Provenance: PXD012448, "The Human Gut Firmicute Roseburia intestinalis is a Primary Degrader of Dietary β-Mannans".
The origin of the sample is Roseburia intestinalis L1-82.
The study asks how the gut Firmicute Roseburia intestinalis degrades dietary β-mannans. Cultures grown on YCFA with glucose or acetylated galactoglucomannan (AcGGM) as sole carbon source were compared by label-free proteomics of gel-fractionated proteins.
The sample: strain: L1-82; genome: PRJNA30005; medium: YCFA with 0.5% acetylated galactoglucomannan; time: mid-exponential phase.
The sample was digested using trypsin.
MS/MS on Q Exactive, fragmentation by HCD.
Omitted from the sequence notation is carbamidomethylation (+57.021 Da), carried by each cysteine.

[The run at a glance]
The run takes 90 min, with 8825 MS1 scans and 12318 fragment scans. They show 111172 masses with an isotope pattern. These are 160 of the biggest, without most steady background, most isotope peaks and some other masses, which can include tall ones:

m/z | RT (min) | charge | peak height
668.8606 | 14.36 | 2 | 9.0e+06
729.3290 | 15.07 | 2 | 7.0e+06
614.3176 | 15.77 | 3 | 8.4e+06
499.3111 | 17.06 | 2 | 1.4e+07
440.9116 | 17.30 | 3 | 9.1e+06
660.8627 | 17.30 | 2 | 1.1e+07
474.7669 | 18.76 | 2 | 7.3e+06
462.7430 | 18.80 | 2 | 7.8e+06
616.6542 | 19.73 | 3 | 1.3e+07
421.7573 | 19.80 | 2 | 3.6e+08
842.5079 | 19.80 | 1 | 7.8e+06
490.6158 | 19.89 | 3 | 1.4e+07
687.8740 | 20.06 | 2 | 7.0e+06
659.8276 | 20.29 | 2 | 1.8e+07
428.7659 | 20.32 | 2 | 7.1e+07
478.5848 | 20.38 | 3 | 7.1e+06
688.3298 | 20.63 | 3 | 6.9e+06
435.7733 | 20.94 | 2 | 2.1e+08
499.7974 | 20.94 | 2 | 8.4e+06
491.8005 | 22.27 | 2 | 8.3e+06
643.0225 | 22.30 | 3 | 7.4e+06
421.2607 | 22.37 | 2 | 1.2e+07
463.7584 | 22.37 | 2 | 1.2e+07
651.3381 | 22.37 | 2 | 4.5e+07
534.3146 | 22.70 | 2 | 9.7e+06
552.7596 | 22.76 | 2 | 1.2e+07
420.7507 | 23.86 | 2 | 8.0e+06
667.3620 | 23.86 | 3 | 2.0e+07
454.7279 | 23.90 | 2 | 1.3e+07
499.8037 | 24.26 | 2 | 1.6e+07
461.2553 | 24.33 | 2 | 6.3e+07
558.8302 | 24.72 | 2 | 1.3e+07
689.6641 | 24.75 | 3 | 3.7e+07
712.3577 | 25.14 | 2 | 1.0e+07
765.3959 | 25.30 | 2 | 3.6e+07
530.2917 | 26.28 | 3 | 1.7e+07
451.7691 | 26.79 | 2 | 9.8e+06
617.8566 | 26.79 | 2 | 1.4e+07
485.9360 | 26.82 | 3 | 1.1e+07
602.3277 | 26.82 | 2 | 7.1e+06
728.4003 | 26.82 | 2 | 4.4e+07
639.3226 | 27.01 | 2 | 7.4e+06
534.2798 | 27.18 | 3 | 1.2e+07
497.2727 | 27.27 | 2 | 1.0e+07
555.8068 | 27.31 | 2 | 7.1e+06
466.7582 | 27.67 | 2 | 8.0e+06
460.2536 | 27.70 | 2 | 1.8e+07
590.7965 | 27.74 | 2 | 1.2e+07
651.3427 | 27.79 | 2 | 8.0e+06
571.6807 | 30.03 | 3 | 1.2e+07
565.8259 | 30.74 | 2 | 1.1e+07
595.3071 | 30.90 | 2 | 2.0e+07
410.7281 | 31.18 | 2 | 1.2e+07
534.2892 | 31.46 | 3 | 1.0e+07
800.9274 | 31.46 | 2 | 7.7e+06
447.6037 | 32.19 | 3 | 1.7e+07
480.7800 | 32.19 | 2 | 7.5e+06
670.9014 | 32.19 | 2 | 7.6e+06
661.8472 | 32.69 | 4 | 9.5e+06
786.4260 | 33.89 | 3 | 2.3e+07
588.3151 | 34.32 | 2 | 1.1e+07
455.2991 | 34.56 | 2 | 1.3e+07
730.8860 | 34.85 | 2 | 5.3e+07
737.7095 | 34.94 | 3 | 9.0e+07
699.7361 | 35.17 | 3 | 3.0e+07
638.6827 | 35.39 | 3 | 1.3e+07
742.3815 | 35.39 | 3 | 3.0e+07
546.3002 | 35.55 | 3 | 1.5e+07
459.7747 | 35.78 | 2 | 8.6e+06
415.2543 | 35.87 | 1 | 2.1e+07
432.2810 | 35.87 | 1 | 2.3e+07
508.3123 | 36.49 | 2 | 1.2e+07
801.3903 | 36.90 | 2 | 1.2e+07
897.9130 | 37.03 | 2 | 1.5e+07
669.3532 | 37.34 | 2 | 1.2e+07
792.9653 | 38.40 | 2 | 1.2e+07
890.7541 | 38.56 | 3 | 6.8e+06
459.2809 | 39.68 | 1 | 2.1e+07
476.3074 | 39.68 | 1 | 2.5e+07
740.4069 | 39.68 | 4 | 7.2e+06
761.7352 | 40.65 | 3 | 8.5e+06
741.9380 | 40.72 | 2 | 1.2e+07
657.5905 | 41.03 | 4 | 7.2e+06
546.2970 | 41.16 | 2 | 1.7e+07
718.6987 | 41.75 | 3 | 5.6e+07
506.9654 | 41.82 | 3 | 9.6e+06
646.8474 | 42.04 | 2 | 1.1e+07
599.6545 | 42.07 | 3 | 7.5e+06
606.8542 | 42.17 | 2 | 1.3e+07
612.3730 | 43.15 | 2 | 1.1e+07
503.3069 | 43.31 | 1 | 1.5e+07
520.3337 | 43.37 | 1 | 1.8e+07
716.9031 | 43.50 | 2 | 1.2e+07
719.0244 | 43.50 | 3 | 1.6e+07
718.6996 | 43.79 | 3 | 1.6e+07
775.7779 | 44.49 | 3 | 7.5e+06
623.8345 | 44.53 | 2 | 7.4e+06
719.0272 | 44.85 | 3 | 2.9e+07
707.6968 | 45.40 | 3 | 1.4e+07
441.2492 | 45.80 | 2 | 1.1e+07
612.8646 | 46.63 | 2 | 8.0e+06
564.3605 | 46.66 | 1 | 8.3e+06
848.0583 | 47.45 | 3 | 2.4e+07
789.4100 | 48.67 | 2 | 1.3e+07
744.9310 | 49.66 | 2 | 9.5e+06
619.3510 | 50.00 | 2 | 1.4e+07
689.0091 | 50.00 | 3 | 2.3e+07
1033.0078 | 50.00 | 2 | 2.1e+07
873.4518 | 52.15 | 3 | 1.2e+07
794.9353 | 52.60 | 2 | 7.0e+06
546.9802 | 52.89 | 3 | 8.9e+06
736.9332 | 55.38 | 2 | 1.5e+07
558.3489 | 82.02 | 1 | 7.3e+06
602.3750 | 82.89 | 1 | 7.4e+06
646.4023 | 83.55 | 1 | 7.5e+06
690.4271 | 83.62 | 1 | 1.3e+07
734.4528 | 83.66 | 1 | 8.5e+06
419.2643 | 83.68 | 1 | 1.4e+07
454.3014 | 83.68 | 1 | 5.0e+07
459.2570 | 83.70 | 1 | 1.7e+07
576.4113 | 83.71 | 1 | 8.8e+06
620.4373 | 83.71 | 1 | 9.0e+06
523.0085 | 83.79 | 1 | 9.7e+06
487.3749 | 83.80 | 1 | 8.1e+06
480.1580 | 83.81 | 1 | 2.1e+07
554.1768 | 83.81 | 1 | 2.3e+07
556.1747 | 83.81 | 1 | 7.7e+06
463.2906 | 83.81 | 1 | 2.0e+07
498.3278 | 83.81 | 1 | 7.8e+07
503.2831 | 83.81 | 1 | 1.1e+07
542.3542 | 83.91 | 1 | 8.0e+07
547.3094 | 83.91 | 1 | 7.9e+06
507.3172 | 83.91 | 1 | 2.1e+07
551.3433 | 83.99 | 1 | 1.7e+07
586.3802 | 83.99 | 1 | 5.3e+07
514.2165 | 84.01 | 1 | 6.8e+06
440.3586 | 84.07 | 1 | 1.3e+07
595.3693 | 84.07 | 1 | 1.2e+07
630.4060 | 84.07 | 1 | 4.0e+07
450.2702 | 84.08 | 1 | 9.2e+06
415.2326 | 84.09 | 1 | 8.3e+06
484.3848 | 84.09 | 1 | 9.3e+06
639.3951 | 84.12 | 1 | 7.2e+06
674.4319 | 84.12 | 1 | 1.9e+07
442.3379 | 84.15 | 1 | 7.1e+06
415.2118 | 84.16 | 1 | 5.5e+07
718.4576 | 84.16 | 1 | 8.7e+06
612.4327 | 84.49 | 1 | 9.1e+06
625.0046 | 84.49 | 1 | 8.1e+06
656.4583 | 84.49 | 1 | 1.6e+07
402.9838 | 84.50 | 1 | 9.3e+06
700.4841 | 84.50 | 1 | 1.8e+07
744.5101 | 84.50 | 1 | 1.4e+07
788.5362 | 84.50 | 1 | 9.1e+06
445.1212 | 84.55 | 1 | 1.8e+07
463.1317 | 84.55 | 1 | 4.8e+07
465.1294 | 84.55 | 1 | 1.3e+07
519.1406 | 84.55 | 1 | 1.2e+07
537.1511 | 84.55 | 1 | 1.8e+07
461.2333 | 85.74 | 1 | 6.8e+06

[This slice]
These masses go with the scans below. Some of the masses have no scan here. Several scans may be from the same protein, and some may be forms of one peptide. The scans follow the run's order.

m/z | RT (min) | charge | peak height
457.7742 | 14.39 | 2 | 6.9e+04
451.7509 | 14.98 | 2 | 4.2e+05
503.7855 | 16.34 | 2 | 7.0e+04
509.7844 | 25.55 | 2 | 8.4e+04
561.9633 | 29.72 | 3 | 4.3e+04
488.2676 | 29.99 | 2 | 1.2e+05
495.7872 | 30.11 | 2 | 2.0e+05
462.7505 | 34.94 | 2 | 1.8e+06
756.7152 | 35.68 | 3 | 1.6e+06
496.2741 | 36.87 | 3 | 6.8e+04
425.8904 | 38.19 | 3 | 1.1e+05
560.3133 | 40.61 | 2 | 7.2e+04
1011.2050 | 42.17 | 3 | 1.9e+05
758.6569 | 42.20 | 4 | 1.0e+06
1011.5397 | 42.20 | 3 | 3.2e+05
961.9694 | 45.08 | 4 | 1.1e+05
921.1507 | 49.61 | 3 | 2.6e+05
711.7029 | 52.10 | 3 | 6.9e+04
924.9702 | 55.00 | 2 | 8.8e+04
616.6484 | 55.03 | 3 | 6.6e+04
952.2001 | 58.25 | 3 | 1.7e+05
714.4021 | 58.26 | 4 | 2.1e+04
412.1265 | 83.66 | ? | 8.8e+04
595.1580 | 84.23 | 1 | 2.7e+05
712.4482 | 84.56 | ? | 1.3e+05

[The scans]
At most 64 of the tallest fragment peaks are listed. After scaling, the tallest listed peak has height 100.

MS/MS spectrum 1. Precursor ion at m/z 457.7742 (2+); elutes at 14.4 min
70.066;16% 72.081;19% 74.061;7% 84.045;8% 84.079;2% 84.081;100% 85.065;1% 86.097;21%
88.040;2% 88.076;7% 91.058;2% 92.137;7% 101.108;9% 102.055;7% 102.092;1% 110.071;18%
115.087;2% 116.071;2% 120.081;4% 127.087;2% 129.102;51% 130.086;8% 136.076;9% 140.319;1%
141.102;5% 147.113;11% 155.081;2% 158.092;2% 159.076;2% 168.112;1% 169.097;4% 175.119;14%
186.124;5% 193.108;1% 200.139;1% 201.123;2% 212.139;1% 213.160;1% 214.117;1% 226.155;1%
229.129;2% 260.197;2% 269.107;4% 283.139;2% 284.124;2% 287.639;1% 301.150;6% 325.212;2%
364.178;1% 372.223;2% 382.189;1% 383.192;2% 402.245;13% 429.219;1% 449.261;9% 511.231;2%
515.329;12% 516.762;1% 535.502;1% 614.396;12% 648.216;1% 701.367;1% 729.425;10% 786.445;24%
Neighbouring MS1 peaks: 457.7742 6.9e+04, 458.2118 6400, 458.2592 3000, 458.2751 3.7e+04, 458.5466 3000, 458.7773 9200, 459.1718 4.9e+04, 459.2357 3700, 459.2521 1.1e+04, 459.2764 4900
Candidate sequences:
1. KGDVLGVAR (prob. 99%)
Source protein: Cyclic pyranopterin monophosphate synthase (moaC, C7GB16)
Explained peaks: y1 = 175.119, y4 = 402.245, y5 = 515.329, y6 = 614.396, y7 = 729.425, y8 = 786.445, b2 = 186.124, b3 = 301.150, y1-NH3 = 158.092, y2-NH3 = 229.129, b2-H2O = 168.112, b2-NH3 = 169.097, b3-H2O = 283.139, b3-NH3 = 284.124, b4-NH3 = 383.192, a1 = 101.108, precursor-NH3^2 = 449.261, imm. V = 72.081, imm. K-NH3 = 84.081, imm. L/I = 86.097, imm. D = 88.040

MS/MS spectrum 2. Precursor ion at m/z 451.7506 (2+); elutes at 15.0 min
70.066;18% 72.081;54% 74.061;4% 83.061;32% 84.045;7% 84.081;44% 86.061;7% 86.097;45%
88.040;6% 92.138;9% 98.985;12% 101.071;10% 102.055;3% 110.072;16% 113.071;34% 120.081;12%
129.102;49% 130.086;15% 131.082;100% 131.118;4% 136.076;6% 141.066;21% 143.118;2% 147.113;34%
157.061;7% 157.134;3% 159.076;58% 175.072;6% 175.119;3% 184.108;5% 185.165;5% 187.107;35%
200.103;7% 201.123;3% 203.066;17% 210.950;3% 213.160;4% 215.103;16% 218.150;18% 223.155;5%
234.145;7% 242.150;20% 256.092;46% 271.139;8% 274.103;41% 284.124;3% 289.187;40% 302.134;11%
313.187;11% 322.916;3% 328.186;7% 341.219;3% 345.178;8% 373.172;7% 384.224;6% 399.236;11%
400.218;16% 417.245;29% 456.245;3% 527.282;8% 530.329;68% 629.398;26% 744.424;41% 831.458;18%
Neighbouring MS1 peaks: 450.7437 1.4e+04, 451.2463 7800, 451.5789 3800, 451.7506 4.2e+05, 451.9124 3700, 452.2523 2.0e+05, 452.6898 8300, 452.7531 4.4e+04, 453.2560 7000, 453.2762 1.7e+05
Candidate sequences:
1. ASDVLQAAK (prob. 99%)
Source protein: Uncharacterized protein (RIL182_03480, C7G8B7)
Explained peaks: y1 = 147.113, y2 = 218.150, y3 = 289.187, y4 = 417.245, y5 = 530.329, y6 = 629.398, y7 = 744.424, y8 = 831.458, b2 = 159.076, b3 = 274.103, b4 = 373.172, y1-H2O = 129.102, y1-NH3 = 130.086, y2-NH3 = 201.123, y4-H2O = 399.236, y4-NH3 = 400.218, b2-H2O = 141.066, b3-H2O = 256.092, a2 = 131.082, a4 = 345.178, internal SD-CO = 175.072, internal VL-CO = 185.165, internal DV-CO = 187.107, internal QA = 200.103, internal SD = 203.066, internal VL = 213.160, internal DV = 215.103, internal LQ = 242.150, internal QAA = 271.139, internal SDV-H2O = 284.124, internal SDV = 302.134, internal LQA = 313.187, internal DVL = 328.186, internal VLQ = 341.219, internal LQAA = 384.224, internal DVLQ = 456.245, imm. V = 72.081, imm. Q-NH3 = 84.045, imm. K-NH3 = 84.081, imm. L/I = 86.097, imm. D = 88.040, imm. Q = 101.071

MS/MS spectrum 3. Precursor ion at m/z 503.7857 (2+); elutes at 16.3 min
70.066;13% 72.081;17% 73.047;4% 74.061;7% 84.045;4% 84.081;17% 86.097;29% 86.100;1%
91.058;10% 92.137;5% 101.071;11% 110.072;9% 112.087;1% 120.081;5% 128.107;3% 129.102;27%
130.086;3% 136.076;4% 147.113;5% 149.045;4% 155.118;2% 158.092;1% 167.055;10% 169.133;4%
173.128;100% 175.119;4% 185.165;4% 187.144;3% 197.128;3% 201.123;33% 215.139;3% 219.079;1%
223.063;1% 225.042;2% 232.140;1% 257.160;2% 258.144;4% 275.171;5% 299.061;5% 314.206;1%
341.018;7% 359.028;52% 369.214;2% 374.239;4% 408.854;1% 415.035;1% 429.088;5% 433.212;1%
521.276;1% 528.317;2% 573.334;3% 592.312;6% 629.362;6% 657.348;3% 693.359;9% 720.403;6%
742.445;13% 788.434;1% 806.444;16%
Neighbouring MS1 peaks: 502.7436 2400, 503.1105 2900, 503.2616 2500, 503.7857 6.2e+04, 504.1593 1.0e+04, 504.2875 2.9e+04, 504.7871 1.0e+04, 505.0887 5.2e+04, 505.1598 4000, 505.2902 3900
Candidate sequences:
1. TVLTAM[+15.9949]VQK (prob. 99%)
Source protein: Cell envelope-like function transcriptional attenuator common domain protein (yvhJ, C7G773)
Explained peaks: y1 = 147.113, y2 = 275.171, y3 = 374.239, y4 = 521.276, y5 = 592.312, y6 = 693.359, y7 = 806.444, b2 = 201.123, b3 = 314.206, y1-H2O = 129.102, y1-NH3 = 130.086, y2-H2O = 257.160, y2-NH3 = 258.144, y5-CH4SO = 528.317, y6-CH4SO = 629.362, y7-CH4SO = 742.445, y7-H2O = 788.434, a1 = 74.061, a2 = 173.128, internal LT-CO = 187.144, internal LT-H2O = 197.128, internal LT = 215.139, internal AM[+15.9949] = 219.079, internal LTAM[+15.9949] = 433.212, imm. V = 72.081, imm. Q-NH3 = 84.045, imm. K-NH3 = 84.081, imm. L/I = 86.097, imm. Q = 101.071

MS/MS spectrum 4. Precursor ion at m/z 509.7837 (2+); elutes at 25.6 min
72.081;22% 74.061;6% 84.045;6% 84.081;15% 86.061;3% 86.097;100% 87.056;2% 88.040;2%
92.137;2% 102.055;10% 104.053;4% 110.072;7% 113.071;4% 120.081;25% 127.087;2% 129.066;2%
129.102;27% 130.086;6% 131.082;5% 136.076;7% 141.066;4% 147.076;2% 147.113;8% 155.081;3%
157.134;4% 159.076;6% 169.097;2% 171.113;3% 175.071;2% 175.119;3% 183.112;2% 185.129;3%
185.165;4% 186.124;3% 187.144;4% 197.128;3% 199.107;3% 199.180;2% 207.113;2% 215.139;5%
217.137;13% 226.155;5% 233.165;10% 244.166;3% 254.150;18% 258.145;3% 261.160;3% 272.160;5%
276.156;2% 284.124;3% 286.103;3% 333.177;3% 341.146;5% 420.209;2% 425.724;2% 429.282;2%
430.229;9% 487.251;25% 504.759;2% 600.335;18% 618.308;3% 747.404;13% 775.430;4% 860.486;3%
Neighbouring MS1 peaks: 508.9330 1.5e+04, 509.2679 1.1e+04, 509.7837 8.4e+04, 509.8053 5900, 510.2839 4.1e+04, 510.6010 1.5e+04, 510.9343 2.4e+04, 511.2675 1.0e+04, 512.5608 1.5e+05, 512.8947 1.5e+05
Candidate sequences:
1. GTLFIGPGEK (prob. 99%)
Source protein: Large ribosomal subunit assembly factor BipA (typA, C7GAI9)
Explained peaks: y1 = 147.113, y2 = 276.156, y3 = 333.177, y4 = 430.229, y5 = 487.251, y6 = 600.335, y7 = 747.404, y8 = 860.486, b2 = 159.076, b3 = 272.160, y1-H2O = 129.102, y1-NH3 = 130.086, y2-H2O = 258.145, b2-H2O = 141.066, b3-H2O = 254.150, a2 = 131.082, a3 = 244.166, internal GP-CO = 127.087, internal GP = 155.081, internal IG = 171.113, internal TL-CO = 187.144, internal TL-H2O = 197.128, internal TL = 215.139, internal LF-CO = 233.165, internal LF = 261.160, internal PGE = 284.124, internal GPGE = 341.146, imm. T = 74.061, imm. E-H2O = 84.045, imm. K-NH3 = 84.081, imm. L/I = 86.097, imm. E = 102.055, imm. F = 120.081

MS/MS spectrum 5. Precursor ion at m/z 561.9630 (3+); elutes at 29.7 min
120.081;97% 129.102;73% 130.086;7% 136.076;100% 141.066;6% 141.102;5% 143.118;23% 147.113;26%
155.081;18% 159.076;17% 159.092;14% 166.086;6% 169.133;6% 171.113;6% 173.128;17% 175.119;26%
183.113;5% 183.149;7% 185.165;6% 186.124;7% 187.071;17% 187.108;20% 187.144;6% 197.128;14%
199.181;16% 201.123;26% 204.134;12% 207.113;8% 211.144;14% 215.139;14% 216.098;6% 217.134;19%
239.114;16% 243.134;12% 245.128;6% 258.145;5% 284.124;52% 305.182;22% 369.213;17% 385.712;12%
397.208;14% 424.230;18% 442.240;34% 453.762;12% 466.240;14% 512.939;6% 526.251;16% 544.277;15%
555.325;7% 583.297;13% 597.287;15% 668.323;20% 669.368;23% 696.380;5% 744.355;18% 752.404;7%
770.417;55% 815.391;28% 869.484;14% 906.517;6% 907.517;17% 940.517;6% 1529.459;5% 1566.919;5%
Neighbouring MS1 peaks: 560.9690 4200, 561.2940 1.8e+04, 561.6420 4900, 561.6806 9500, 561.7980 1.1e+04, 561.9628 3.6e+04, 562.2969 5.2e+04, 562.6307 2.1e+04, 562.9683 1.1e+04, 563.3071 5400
Candidate sequences:
1. FPGEIEAAVTNIHTGK (prob. 99%)
Source protein: Phospholipase, patatin family (RIL182_03864, C7G5Q7)
Explained peaks: y1 = 147.113, y2 = 204.134, y3 = 305.182, y4 = 442.240, y5 = 555.325, y6 = 669.368, y7 = 770.417, y7^2 = 385.712, y8 = 869.484, y9 = 940.517, y15^3 = 512.939, b2 = 245.128, b5 = 544.277, b7 = 744.355, b8 = 815.391, y1-H2O = 129.102, y1-NH3 = 130.086, y2-H2O = 186.124, y2-NH3 = 187.108, y4-H2O = 424.230, y7-H2O = 752.404, a2 = 217.134, internal PGE = 284.124, internal PGEI = 397.208, internal TNIH = 466.240, internal PGEIE = 526.251, internal PGEIEA = 597.287, imm. F = 120.081

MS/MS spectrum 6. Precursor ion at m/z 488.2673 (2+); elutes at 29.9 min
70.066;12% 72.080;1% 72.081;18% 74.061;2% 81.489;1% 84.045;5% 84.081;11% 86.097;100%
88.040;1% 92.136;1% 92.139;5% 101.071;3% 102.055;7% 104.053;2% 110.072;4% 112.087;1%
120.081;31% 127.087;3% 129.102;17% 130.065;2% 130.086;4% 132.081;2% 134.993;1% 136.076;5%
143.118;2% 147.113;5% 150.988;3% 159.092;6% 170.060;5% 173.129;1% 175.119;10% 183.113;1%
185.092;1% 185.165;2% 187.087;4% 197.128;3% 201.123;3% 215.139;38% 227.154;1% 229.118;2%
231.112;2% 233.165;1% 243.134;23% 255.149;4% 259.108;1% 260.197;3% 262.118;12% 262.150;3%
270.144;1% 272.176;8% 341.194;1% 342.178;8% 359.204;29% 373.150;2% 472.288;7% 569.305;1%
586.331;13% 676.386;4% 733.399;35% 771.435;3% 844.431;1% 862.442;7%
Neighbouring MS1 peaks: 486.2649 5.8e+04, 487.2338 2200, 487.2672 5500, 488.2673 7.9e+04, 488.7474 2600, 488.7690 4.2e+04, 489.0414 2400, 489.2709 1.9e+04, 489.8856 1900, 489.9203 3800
Candidate sequences:
1. LEFNIPSR (prob. 99%)
Source protein: Large ribosomal subunit assembly factor BipA (typA, C7GAI9)
Explained peaks: y1 = 175.119, y2 = 262.150, y3 = 359.204, y4 = 472.288, y5 = 586.331, y6 = 733.399, y7 = 862.442, b2 = 243.134, y3-H2O = 341.194, y3-NH3 = 342.178, y5-NH3 = 569.305, y7-H2O = 844.431, a2 = 215.139, internal PS = 185.092, internal FN = 262.118, imm. P = 70.066, imm. E-H2O = 84.045, imm. L/I = 86.097, imm. E = 102.055, imm. R-NH3 = 112.087, imm. F = 120.081

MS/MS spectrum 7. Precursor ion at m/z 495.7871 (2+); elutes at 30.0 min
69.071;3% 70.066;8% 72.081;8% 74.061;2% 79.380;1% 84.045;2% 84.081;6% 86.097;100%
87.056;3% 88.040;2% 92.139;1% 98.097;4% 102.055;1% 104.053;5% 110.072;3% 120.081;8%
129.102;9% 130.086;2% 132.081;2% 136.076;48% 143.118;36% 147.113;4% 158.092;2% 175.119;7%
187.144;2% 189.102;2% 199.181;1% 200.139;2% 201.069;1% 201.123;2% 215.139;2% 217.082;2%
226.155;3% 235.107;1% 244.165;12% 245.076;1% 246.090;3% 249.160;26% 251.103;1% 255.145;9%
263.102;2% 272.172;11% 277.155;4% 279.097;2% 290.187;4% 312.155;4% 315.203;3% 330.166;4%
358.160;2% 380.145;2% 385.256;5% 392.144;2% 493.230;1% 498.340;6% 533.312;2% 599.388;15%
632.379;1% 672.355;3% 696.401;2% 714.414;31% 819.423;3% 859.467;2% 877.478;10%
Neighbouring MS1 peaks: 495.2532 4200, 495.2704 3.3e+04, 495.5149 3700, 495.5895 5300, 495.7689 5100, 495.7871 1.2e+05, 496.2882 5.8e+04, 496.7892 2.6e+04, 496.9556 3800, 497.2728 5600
Candidate sequences:
1. IYDTLIPR (prob. 99%)
Source protein: Sporulation initiation inhibitor protein Soj (ROSINTL182_07656, C7GCL8)
Explained peaks: y1 = 175.119, y2 = 272.172, y3 = 385.256, y4 = 498.340, y5 = 599.388, y6 = 714.414, y7 = 877.478, b2 = 277.155, b4 = 493.230, y1-NH3 = 158.092, y2-NH3 = 255.145, y6-H2O = 696.401, y7-H2O = 859.467, a2 = 249.160, internal TL-CO = 187.144, internal TL = 215.139, internal DT = 217.082, internal YD-CO = 251.103, internal YD = 279.097, internal DTL-H2O = 312.155, internal DTL = 330.166, internal YDT = 380.145, imm. P = 70.066, imm. T = 74.061, imm. L/I = 86.097, imm. D = 88.040, imm. Y = 136.076

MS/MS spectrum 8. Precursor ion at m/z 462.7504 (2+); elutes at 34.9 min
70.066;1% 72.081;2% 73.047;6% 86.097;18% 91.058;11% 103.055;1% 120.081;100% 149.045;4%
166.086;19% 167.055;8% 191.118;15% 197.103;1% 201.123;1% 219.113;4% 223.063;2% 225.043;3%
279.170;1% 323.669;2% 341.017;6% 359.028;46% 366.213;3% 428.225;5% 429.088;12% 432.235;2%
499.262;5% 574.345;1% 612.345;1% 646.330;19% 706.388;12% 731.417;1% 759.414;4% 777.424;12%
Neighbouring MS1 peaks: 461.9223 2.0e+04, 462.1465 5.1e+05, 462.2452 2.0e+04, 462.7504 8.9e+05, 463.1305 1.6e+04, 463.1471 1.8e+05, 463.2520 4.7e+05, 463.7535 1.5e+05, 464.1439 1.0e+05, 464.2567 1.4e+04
Candidate sequences:
1. FAGRVDLF (prob. 99%)
Source protein: Uncharacterized protein (RIL182_03480, C7G8B7)
Explained peaks: y1 = 166.086, y2 = 279.170, y6 = 706.388, y7 = 777.424, b2 = 219.113, b4 = 432.235, b6 = 646.330, b6^2 = 323.669, b7 = 759.414, a2 = 191.118, a7 = 731.417, internal GRVD = 428.225, imm. V = 72.081, imm. L/I = 86.097, imm. F = 120.081

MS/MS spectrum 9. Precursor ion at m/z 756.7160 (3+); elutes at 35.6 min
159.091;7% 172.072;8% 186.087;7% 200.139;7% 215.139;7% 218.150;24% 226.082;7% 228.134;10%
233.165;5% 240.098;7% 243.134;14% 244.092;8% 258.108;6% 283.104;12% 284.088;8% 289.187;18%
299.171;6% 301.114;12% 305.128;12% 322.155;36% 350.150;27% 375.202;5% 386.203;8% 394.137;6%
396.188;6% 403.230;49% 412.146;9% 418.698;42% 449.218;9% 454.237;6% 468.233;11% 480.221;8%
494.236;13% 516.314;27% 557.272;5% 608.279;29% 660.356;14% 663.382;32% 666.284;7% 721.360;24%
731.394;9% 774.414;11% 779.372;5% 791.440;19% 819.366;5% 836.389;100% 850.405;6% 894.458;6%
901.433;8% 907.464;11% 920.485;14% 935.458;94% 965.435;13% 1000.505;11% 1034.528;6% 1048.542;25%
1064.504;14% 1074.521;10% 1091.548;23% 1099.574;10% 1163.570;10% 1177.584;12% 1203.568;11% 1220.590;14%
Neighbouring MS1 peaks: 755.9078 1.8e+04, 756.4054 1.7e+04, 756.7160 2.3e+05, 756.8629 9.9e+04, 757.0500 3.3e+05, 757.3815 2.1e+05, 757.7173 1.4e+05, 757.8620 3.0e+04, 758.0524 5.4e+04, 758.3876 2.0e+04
Candidate sequences: no peptide assigned
Seems to contain ions of: WYVVDAEGM[+15.9949]TLGR, charge 2, m/z 756.86; its peaks: b2 = 350.150, b3 = 449.218, y7 = 779.372, y8 = 850.405, y9 = 965.435, y10 = 1064.504, y11 = 1163.570

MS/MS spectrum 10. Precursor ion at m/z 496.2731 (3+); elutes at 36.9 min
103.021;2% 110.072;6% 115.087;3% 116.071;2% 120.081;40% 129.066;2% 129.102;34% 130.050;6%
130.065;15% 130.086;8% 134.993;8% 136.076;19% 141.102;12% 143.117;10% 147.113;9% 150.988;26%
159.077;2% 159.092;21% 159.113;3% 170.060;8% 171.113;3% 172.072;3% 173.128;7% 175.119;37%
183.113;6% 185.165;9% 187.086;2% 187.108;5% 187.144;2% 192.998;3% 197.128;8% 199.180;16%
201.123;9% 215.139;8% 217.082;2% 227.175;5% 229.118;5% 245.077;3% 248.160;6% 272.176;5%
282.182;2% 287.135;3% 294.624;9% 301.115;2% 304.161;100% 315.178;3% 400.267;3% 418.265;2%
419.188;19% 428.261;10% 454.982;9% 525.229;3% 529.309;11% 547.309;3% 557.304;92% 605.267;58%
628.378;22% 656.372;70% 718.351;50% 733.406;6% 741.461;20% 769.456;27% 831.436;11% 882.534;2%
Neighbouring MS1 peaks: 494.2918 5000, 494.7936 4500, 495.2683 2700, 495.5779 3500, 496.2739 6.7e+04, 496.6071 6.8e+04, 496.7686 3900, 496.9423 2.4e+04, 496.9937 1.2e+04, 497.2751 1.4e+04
Candidate sequences:
1. RTGLEVILWDER (prob. 99%)
Source protein: Putative pre-16S rRNA nuclease (yrrK, C7GD43)
Explained peaks: y1 = 175.119, y2 = 304.161, y3 = 419.188, y4 = 605.267, y5 = 718.351, y6 = 831.436, b3 = 315.178, b4 = 428.261, b5 = 557.304, b6 = 656.372, b7 = 769.456, b8 = 882.534, y2-NH3 = 287.135, y4-NH3^2 = 294.624, a4 = 400.267, a5 = 529.309, a6 = 628.378, a7 = 741.461, internal GL-CO = 143.117, internal TG = 159.077, internal GL = 171.113, internal IL-CO = 199.180, internal EV-CO = 201.123, internal DE-CO = 217.082, internal IL = 227.175, internal EV = 229.118, internal DE = 245.077, imm. W = 159.092

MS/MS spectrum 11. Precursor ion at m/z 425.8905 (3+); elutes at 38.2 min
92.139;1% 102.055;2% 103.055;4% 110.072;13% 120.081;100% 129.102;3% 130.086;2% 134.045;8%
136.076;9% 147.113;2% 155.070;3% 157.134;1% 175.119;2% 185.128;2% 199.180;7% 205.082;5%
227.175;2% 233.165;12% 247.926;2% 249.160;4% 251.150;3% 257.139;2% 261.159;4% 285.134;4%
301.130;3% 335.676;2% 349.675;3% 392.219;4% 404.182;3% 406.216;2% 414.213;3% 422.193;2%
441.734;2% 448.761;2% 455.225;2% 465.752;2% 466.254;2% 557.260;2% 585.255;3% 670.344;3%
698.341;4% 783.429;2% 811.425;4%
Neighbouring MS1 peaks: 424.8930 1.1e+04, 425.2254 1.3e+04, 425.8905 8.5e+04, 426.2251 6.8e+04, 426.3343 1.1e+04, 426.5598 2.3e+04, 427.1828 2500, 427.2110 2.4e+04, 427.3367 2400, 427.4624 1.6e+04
Candidate sequences: not identified

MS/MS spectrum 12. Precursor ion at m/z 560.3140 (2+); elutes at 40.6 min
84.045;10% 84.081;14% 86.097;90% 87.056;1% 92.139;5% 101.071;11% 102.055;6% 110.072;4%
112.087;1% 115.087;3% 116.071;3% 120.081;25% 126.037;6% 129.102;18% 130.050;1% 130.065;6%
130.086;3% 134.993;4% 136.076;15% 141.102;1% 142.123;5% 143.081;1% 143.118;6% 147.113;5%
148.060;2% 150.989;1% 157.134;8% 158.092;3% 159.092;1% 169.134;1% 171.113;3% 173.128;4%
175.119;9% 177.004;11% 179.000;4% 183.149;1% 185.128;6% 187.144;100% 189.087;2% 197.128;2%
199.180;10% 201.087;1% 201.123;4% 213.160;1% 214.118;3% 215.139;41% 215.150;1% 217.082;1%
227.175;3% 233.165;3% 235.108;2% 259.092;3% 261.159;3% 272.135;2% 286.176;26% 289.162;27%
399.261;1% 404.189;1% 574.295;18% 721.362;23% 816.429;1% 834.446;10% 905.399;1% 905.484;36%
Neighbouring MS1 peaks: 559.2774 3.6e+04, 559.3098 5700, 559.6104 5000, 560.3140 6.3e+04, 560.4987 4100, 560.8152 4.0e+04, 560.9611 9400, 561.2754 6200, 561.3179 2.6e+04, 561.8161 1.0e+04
Candidate sequences:
1. TIALFGLDNR (prob. 99%)
Source protein: Cell envelope-like function transcriptional attenuator common domain protein (yvhJ, C7G773)
Explained peaks: y1 = 175.119, y2 = 289.162, y3 = 404.189, y5 = 574.295, y6 = 721.362, y7 = 834.446, y8 = 905.484, b2 = 215.139, b3 = 286.176, b4 = 399.261, y1-NH3 = 158.092, y2-NH3 = 272.135, y7-H2O = 816.429, b2-H2O = 197.128, a2 = 187.144, internal GL-CO = 143.118, internal IA-CO = 157.134, internal GL = 171.113, internal IA = 185.128, internal LF-CO = 233.165, internal LF = 261.159, imm. L/I = 86.097, imm. N = 87.056, imm. R-NH3 = 112.087, imm. F = 120.081

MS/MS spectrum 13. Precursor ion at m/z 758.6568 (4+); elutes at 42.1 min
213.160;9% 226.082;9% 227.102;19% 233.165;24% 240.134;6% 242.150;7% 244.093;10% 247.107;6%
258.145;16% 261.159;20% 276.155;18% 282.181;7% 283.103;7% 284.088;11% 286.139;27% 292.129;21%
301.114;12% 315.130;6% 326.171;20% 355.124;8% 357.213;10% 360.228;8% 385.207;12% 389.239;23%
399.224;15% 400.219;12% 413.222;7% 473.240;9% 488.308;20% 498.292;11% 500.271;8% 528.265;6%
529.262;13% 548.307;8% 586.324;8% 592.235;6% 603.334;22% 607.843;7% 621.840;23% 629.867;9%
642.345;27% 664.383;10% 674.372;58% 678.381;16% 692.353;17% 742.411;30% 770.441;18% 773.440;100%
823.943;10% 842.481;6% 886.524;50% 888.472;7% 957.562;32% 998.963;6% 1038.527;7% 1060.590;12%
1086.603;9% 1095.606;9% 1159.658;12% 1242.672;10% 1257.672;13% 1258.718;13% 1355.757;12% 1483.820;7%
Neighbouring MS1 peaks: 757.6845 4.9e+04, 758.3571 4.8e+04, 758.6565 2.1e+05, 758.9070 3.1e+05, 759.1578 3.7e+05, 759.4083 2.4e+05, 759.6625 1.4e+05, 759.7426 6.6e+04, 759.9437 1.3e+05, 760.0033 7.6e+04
Candidate sequences:
1. AAKEELKPEVFIQYQGNEAIVADVIEK (prob. 99%)
Source protein: Uncharacterized protein (RIL182_03480, C7G8B7)
Explained peaks: y2 = 276.155, y3 = 389.239, y4 = 488.308, y5 = 603.334, y6 = 674.372, y7 = 773.440, y8 = 886.524, y9 = 957.562, y10 = 1086.603, y12 = 1257.672, b4 = 400.219, b5 = 529.262, b6 = 642.345, b7 = 770.441, b10 = 1095.606, b10^2 = 548.307, b11 = 1242.672, b11^2 = 621.840, b12 = 1355.757, b12^2 = 678.381, b13 = 1483.820, b13^2 = 742.411, b14^2 = 823.943, b18^3 = 692.353, y2-H2O = 258.145, internal IV = 213.160, internal NE-H2O = 226.082, internal PE = 227.102, internal FI-CO = 233.165, internal IQ = 242.150, internal NE = 244.093, internal FI = 261.159, internal GNE-H2O = 283.103, internal VAD = 286.139, internal QY = 292.129, internal GNE = 301.114, internal NEA = 315.130, internal PEV = 326.171, internal VFI = 360.228, internal VADV = 385.207, internal IVAD = 399.224, internal PEVF = 473.240, internal KEEL = 500.271, internal PEVFI = 586.324

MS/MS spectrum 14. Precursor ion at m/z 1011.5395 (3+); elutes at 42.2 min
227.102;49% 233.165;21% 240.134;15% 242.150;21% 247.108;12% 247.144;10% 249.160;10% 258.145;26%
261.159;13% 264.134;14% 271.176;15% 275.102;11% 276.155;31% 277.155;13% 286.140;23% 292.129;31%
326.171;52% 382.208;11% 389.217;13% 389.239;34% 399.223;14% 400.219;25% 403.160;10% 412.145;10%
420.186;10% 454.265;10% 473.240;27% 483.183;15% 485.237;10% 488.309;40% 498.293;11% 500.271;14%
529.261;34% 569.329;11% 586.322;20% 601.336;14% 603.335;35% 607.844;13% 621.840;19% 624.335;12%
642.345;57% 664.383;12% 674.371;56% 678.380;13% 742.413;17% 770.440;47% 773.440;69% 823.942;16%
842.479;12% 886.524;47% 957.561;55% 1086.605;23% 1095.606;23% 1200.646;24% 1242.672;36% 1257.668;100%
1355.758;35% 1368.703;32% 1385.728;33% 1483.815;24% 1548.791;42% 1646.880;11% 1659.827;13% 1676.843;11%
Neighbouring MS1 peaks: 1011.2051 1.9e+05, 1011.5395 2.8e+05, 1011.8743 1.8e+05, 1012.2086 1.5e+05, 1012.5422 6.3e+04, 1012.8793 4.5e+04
Candidate sequences:
1. AAKEELKPEVFIQYQGNEAIVADVIEK at M+1 (prob. 99%)
Source protein: Uncharacterized protein (RIL182_03480, C7G8B7)
Explained peaks: y2 = 276.155, y3 = 389.239, y4 = 488.309, y5 = 603.335, y6 = 674.371, y7 = 773.440, y8 = 886.524, y9 = 957.561, y10 = 1086.605, y11 = 1200.646, y12 = 1257.668, y13 = 1385.728, y14 = 1548.791, y15 = 1676.843, b3 = 271.176, b4 = 400.219, b5 = 529.261, b6 = 642.345, b7 = 770.440, b10 = 1095.606, b11 = 1242.672, b11^2 = 621.840, b12 = 1355.758, b12^2 = 678.380, b13 = 1483.815, b13^2 = 742.413, b14 = 1646.880, b14^2 = 823.942, y2-H2O = 258.145, y13-NH3 = 1368.703, y15-NH3 = 1659.827, b4-H2O = 382.208, b6-H2O = 624.335, internal PE = 227.102, internal FI-CO = 233.165, internal IQ = 242.150, internal VF = 247.144, internal FI = 261.159, internal QY-CO = 264.134, internal VAD = 286.140, internal QY = 292.129, internal PEV = 326.171, internal FIQ = 389.217, internal IVAD = 399.223, internal QYQ = 420.186, internal KPEV = 454.265, internal PEVF = 473.240, internal KEEL = 500.271, internal PEVFI = 586.322

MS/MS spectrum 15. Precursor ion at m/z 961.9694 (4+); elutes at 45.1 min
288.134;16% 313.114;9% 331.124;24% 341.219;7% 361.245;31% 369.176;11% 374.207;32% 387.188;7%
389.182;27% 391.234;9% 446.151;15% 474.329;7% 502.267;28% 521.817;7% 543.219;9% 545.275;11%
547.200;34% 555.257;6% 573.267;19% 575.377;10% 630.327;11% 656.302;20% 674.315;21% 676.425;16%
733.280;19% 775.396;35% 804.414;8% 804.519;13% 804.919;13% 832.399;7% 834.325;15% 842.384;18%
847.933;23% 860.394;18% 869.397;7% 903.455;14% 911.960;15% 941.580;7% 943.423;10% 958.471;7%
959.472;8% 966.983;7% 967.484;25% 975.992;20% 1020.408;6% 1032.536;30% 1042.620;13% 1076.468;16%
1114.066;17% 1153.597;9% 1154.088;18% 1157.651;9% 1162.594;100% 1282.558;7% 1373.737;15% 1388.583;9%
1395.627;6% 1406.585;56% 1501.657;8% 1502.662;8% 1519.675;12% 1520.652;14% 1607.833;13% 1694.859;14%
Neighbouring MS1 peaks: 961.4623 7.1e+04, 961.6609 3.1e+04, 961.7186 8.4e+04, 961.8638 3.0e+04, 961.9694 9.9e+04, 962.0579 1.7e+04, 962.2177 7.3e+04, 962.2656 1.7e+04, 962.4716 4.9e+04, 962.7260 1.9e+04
Candidate sequences: none found

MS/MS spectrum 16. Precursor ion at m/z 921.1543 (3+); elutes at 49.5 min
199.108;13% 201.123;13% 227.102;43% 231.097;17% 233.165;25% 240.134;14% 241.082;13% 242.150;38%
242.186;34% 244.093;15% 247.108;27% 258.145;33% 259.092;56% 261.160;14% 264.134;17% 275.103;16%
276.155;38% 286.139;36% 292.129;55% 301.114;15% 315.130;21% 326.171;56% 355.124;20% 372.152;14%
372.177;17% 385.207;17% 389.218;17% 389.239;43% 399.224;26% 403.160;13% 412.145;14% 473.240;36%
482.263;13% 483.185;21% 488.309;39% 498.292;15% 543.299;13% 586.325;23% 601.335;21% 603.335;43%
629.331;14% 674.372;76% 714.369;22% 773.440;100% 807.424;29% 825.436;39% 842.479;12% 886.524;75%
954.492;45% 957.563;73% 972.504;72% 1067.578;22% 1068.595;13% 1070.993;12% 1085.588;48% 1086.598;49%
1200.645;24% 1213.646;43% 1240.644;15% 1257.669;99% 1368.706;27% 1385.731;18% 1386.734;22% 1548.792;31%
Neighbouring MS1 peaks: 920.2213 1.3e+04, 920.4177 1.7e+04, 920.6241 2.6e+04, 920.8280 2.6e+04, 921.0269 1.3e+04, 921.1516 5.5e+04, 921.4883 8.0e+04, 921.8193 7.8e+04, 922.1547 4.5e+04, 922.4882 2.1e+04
Against scan 13, this peptide measures about 270.16 Da lighter. The peaks in common include that scan's y4, y5, y6, y7, y8, y9, y10 and y12. Shifted by that mass, divided by the ion's charge: scan 13's b10 to 825.436 (b7 here), b11 to 972.504 (b8 here), b12 to 1085.588 (b9 here), b12^2 to 543.299 (b9^2 here), b13 to 1213.646 (b10 here).
Candidate sequences:
1. EELKPEVFIQYQGNEAIVADVIEK (prob. 99%)
Source protein: Uncharacterized protein (RIL182_03480, C7G8B7)
Explained peaks: y2 = 276.155, y3 = 389.239, y4 = 488.309, y5 = 603.335, y6 = 674.372, y7 = 773.440, y8 = 886.524, y9 = 957.563, y10 = 1086.598, y11 = 1200.645, y12 = 1257.669, y13 = 1385.731, y14 = 1548.792, b2 = 259.092, b3 = 372.177, b7 = 825.436, b8 = 972.504, b9 = 1085.588, b9^2 = 543.299, b10 = 1213.646, y2-H2O = 258.145, y10-H2O = 1068.595, y12-NH3 = 1240.644, y13-NH3 = 1368.706, b2-H2O = 241.082, b4-H2O = 482.263, b7-H2O = 807.424, b8-H2O = 954.492, b9-H2O = 1067.578, a2 = 231.097, internal PE-CO = 199.108, internal PE = 227.102, internal FI-CO = 233.165, internal IQ = 242.150, internal LK = 242.186, internal NE = 244.093, internal FI = 261.160, internal QY-CO = 264.134, internal VAD = 286.139, internal QY = 292.129, internal GNE = 301.114, internal NEA = 315.130, internal PEV = 326.171, internal GNEA = 372.152, internal VADV = 385.207, internal FIQ = 389.218, internal IVAD = 399.224, internal PEVF = 473.240, internal PEVFI = 586.325, y13+i = 1386.734

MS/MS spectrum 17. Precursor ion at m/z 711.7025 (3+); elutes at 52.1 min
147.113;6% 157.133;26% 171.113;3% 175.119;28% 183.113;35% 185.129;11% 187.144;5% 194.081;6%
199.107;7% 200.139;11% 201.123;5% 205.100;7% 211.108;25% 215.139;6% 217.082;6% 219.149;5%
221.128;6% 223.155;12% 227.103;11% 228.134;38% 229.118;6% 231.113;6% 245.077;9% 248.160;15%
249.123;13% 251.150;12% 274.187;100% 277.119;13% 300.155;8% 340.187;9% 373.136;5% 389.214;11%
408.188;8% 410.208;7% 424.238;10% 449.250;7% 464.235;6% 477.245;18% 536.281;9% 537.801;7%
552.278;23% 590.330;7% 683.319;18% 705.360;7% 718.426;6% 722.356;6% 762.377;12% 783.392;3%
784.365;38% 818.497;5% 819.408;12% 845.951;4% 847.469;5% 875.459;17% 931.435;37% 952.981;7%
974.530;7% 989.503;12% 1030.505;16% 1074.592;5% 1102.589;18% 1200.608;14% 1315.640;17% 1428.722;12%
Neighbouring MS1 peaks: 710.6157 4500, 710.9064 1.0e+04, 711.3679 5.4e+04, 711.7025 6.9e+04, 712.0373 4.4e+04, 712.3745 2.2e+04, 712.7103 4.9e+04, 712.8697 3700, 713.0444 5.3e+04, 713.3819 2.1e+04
Candidate sequences:
1. LNPELHIDGIVFTMYDVR at M+1 (prob. 99%)
Source protein: Sporulation initiation inhibitor protein Soj (ROSINTL182_07656, C7GCL8)
Explained peaks: y1 = 175.119, y2 = 274.187, y3 = 389.214, y4 = 552.278, y5 = 683.319, y6 = 784.365, y7 = 931.435, y8 = 1030.505, y10 = 1200.608, y11 = 1315.640, y12 = 1428.722, y13^2 = 783.392, y16^2 = 952.981, b2 = 228.134, b9 = 989.503, b10 = 1102.589, b2-NH3 = 211.108, a2 = 200.139, a10 = 1074.592, precursor-H2O^3 = 705.360, internal GI = 171.113, internal PE-CO = 199.107, internal ID-CO = 201.123, internal FT-CO = 221.128, internal LH-CO = 223.155, internal PE = 227.103, internal ID = 229.118, internal FT-H2O = 231.113, internal FT = 249.123, internal LH = 251.150, internal PEL = 340.187, internal PELH = 477.245, internal PELHI = 590.330

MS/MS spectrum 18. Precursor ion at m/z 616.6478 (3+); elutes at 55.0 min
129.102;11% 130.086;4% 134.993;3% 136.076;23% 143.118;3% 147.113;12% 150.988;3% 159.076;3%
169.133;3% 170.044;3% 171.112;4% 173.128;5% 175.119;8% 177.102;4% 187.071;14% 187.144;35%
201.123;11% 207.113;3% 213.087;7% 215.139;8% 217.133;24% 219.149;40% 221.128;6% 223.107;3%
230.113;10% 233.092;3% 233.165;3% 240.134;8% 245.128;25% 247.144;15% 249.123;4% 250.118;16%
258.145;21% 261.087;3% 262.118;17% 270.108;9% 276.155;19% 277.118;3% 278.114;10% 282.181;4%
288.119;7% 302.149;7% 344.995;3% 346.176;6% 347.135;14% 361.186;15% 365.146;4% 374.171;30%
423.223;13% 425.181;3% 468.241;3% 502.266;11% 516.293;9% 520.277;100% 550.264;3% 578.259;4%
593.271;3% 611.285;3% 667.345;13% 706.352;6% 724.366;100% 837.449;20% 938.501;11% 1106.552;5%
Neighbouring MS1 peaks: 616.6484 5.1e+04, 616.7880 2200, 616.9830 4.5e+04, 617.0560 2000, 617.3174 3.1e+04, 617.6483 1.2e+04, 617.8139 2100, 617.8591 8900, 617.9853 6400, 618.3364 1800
Candidate sequences:
1. VFNYSLGETIGFPFEK (prob. 99%)
Source protein: Cell envelope-like function transcriptional attenuator common domain protein (yvhJ, C7G773)
Explained peaks: y1 = 147.113, y2 = 276.155, y3 = 423.223, y4 = 520.277, y5 = 667.345, y7 = 837.449, y8 = 938.501, b2 = 247.144, b3 = 361.186, b5 = 611.285, b6 = 724.366, y1-H2O = 129.102, y1-NH3 = 130.086, y2-H2O = 258.145, y4-H2O = 502.266, b5-H2O = 593.271, b6-H2O = 706.352, b10-H2O = 1106.552, a2 = 219.149, internal LG-CO = 143.118, internal GE-CO = 159.076, internal LG = 171.112, internal SL-CO = 173.128, internal GE = 187.071, internal TI-CO = 187.144, internal SL = 201.123, internal TI = 215.139, internal FP-CO = 217.133, internal FP = 245.128, internal FE-CO = 249.123, internal NY-CO = 250.118, internal FN = 262.118, internal GET-H2O = 270.108, internal FE = 277.118, internal NY = 278.114, internal GET = 288.119, internal GFP = 302.149, internal NYS-H2O = 347.135, internal NYS = 365.146, internal PFE = 374.171, internal FNY = 425.181, imm. Y = 136.076

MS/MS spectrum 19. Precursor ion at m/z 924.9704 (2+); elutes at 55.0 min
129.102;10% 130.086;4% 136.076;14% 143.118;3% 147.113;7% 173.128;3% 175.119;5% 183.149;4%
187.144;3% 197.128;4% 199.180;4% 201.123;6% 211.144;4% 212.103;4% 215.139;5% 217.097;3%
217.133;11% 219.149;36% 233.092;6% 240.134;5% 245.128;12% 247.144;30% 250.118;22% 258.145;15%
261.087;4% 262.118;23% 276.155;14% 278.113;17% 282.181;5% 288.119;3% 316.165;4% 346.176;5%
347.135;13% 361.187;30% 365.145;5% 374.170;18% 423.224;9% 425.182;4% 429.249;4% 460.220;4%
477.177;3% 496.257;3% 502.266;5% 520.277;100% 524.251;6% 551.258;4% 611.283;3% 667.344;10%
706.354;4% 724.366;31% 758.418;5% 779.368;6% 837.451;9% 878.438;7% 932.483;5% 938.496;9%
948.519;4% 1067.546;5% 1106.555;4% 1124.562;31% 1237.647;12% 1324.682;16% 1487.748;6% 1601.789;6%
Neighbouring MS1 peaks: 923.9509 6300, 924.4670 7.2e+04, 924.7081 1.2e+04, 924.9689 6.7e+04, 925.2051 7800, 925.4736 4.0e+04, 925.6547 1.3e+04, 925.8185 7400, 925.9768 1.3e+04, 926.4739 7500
Candidate sequences:
1. VFNYSLGETIGFPFEK at M+1 (prob. 99%)
Source protein: Cell envelope-like function transcriptional attenuator common domain protein (yvhJ, C7G773)
Explained peaks: y1 = 147.113, y2 = 276.155, y3 = 423.224, y4 = 520.277, y5 = 667.344, y7 = 837.451, y8 = 938.496, y9 = 1067.546, y11 = 1237.647, y12 = 1324.682, y13 = 1487.748, y14 = 1601.789, b2 = 247.144, b3 = 361.187, b4 = 524.251, b5 = 611.283, b6 = 724.366, b10 = 1124.562, y1-H2O = 129.102, y1-NH3 = 130.086, y2-H2O = 258.145, y4-H2O = 502.266, b6-H2O = 706.354, b10-H2O = 1106.555, a2 = 219.149, a4 = 496.257, internal SL-CO = 173.128, internal TI-CO = 187.144, internal TI-H2O = 197.128, internal SL = 201.123, internal TI = 215.139, internal FP-CO = 217.133, internal FP = 245.128, internal NY-CO = 250.118, internal FN = 262.118, internal NY = 278.113, internal GET = 288.119, internal NYS-H2O = 347.135, internal NYS = 365.145, internal PFE = 374.170, internal FNY = 425.182, imm. Y = 136.076

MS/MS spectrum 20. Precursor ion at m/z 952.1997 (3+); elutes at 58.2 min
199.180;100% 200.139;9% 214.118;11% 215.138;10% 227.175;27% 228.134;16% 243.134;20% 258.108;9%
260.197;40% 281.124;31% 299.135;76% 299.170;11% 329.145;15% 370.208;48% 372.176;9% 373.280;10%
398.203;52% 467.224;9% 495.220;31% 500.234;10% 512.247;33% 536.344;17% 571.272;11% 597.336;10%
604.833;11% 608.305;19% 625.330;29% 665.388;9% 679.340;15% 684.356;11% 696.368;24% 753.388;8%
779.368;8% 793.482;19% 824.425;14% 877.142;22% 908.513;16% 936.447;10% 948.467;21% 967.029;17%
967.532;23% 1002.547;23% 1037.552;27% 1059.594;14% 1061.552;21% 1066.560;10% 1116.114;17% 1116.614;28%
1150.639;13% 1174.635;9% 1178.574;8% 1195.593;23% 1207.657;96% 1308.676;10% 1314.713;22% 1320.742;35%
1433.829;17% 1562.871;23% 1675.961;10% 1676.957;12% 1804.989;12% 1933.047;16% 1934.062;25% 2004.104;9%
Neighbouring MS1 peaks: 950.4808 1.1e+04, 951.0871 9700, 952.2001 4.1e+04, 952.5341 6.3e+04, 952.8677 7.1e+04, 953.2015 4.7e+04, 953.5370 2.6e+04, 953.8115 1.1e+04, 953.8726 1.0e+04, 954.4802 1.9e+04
Candidate sequences:
1. IIPSNVNLAGAEIELLGIEDKEYILK (prob. 99%)
Source protein: Sporulation initiation inhibitor protein Soj (ROSINTL182_07656, C7GCL8)
Explained peaks: y2 = 260.197, y3 = 373.280, y4 = 536.344, y5 = 665.388, y6 = 793.482, y7 = 908.513, y8 = 1037.552, y9 = 1150.639, y10 = 1207.657, y11 = 1320.742, y12 = 1433.829, y13 = 1562.871, y14 = 1675.961, y15 = 1804.989, y17 = 1933.047, y17^2 = 967.029, y18 = 2004.104, y18^2 = 1002.547, y20^2 = 1116.114, y24^2 = 1314.713, b2 = 227.175, a2 = 199.180, internal NL-CO = 200.139, internal NV = 214.118, internal EI-CO = 215.138, internal NL = 228.134, internal EI = 243.134, internal GAE = 258.108, internal PSN-H2O = 281.124, internal PSN = 299.135, internal NLA = 299.170, internal AGAE = 329.145, internal EIE = 372.176, internal PSNV = 398.203, internal PSNVN = 512.247, internal PSNVNL = 625.330, y17^2+i = 967.532, y20^2+i = 1116.614, y14+i = 1676.957, y17+i = 1934.062

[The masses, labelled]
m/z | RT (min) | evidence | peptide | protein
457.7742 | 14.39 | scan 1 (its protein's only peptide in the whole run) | KGDVLGVAR | moaC (rests on one peptide)
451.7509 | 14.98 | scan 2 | ASDVLQAAK | Uncharacterized protein (C7G8B7)
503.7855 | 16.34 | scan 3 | TVLTAM[+15.9949]VQK | yvhJ
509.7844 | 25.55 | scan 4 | GTLFIGPGEK | typA
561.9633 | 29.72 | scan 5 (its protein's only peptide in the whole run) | FPGEIEAAVTNIHTGK | Phospholipase, patatin family (C7G5Q7) (rests on one peptide)
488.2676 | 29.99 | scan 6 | LEFNIPSR | typA
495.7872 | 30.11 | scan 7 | IYDTLIPR | Sporulation initiation inhibitor protein Soj (C7GCL8)
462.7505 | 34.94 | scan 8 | FAGRVDLF | Uncharacterized protein (C7G8B7)
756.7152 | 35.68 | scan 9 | unknown | -
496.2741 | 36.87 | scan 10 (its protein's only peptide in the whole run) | RTGLEVILWDER | yrrK (rests on one peptide)
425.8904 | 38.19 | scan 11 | unknown | -
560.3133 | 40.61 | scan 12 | TIALFGLDNR | yvhJ
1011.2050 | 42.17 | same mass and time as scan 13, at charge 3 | AAKEELKPEVFIQYQGNEAIVADVIEK | Uncharacterized protein (C7G8B7)
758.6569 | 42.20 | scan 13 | AAKEELKPEVFIQYQGNEAIVADVIEK | Uncharacterized protein (C7G8B7)
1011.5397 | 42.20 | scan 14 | AAKEELKPEVFIQYQGNEAIVADVIEK at M+1 | Uncharacterized protein (C7G8B7)
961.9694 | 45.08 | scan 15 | unknown | -
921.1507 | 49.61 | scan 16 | EELKPEVFIQYQGNEAIVADVIEK | Uncharacterized protein (C7G8B7)
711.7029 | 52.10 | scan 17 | LNPELHIDGIVFTMYDVR at M+1 | Sporulation initiation inhibitor protein Soj (C7GCL8)
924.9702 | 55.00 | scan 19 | VFNYSLGETIGFPFEK at M+1 | yvhJ
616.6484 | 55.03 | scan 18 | VFNYSLGETIGFPFEK | yvhJ
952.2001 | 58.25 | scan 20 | IIPSNVNLAGAEIELLGIEDKEYILK | Sporulation initiation inhibitor protein Soj (C7GCL8)
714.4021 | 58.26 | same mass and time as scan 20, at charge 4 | IIPSNVNLAGAEIELLGIEDKEYILK | Sporulation initiation inhibitor protein Soj (C7GCL8)
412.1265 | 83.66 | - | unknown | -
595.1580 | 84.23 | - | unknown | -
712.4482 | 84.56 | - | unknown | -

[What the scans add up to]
- Scans 2, 8, 13, 14 and 16: 4 peptides of Uncharacterized protein (RIL182_03480, C7G8B7). These scans cover residues 31-39, 111-137 and 174-181 of its 181 residues.
- Scans 3, 12, 18 and 19: 3 peptides of Cell envelope-like function transcriptional attenuator common domain protein (yvhJ, C7G773). These scans cover residues 82-91, 249-257 and 293-308 of its 367 residues.
- Scans 4 and 6: 2 peptides of Large ribosomal subunit assembly factor BipA (typA, C7GAI9). These scans cover residues 509-516 and 577-586 of its 673 residues.
- Scans 7, 17 and 20: 3 peptides of Sporulation initiation inhibitor protein Soj (ROSINTL182_07656, C7GCL8). These scans cover residues 95-120, 183-200 and 219-226 of its 266 residues.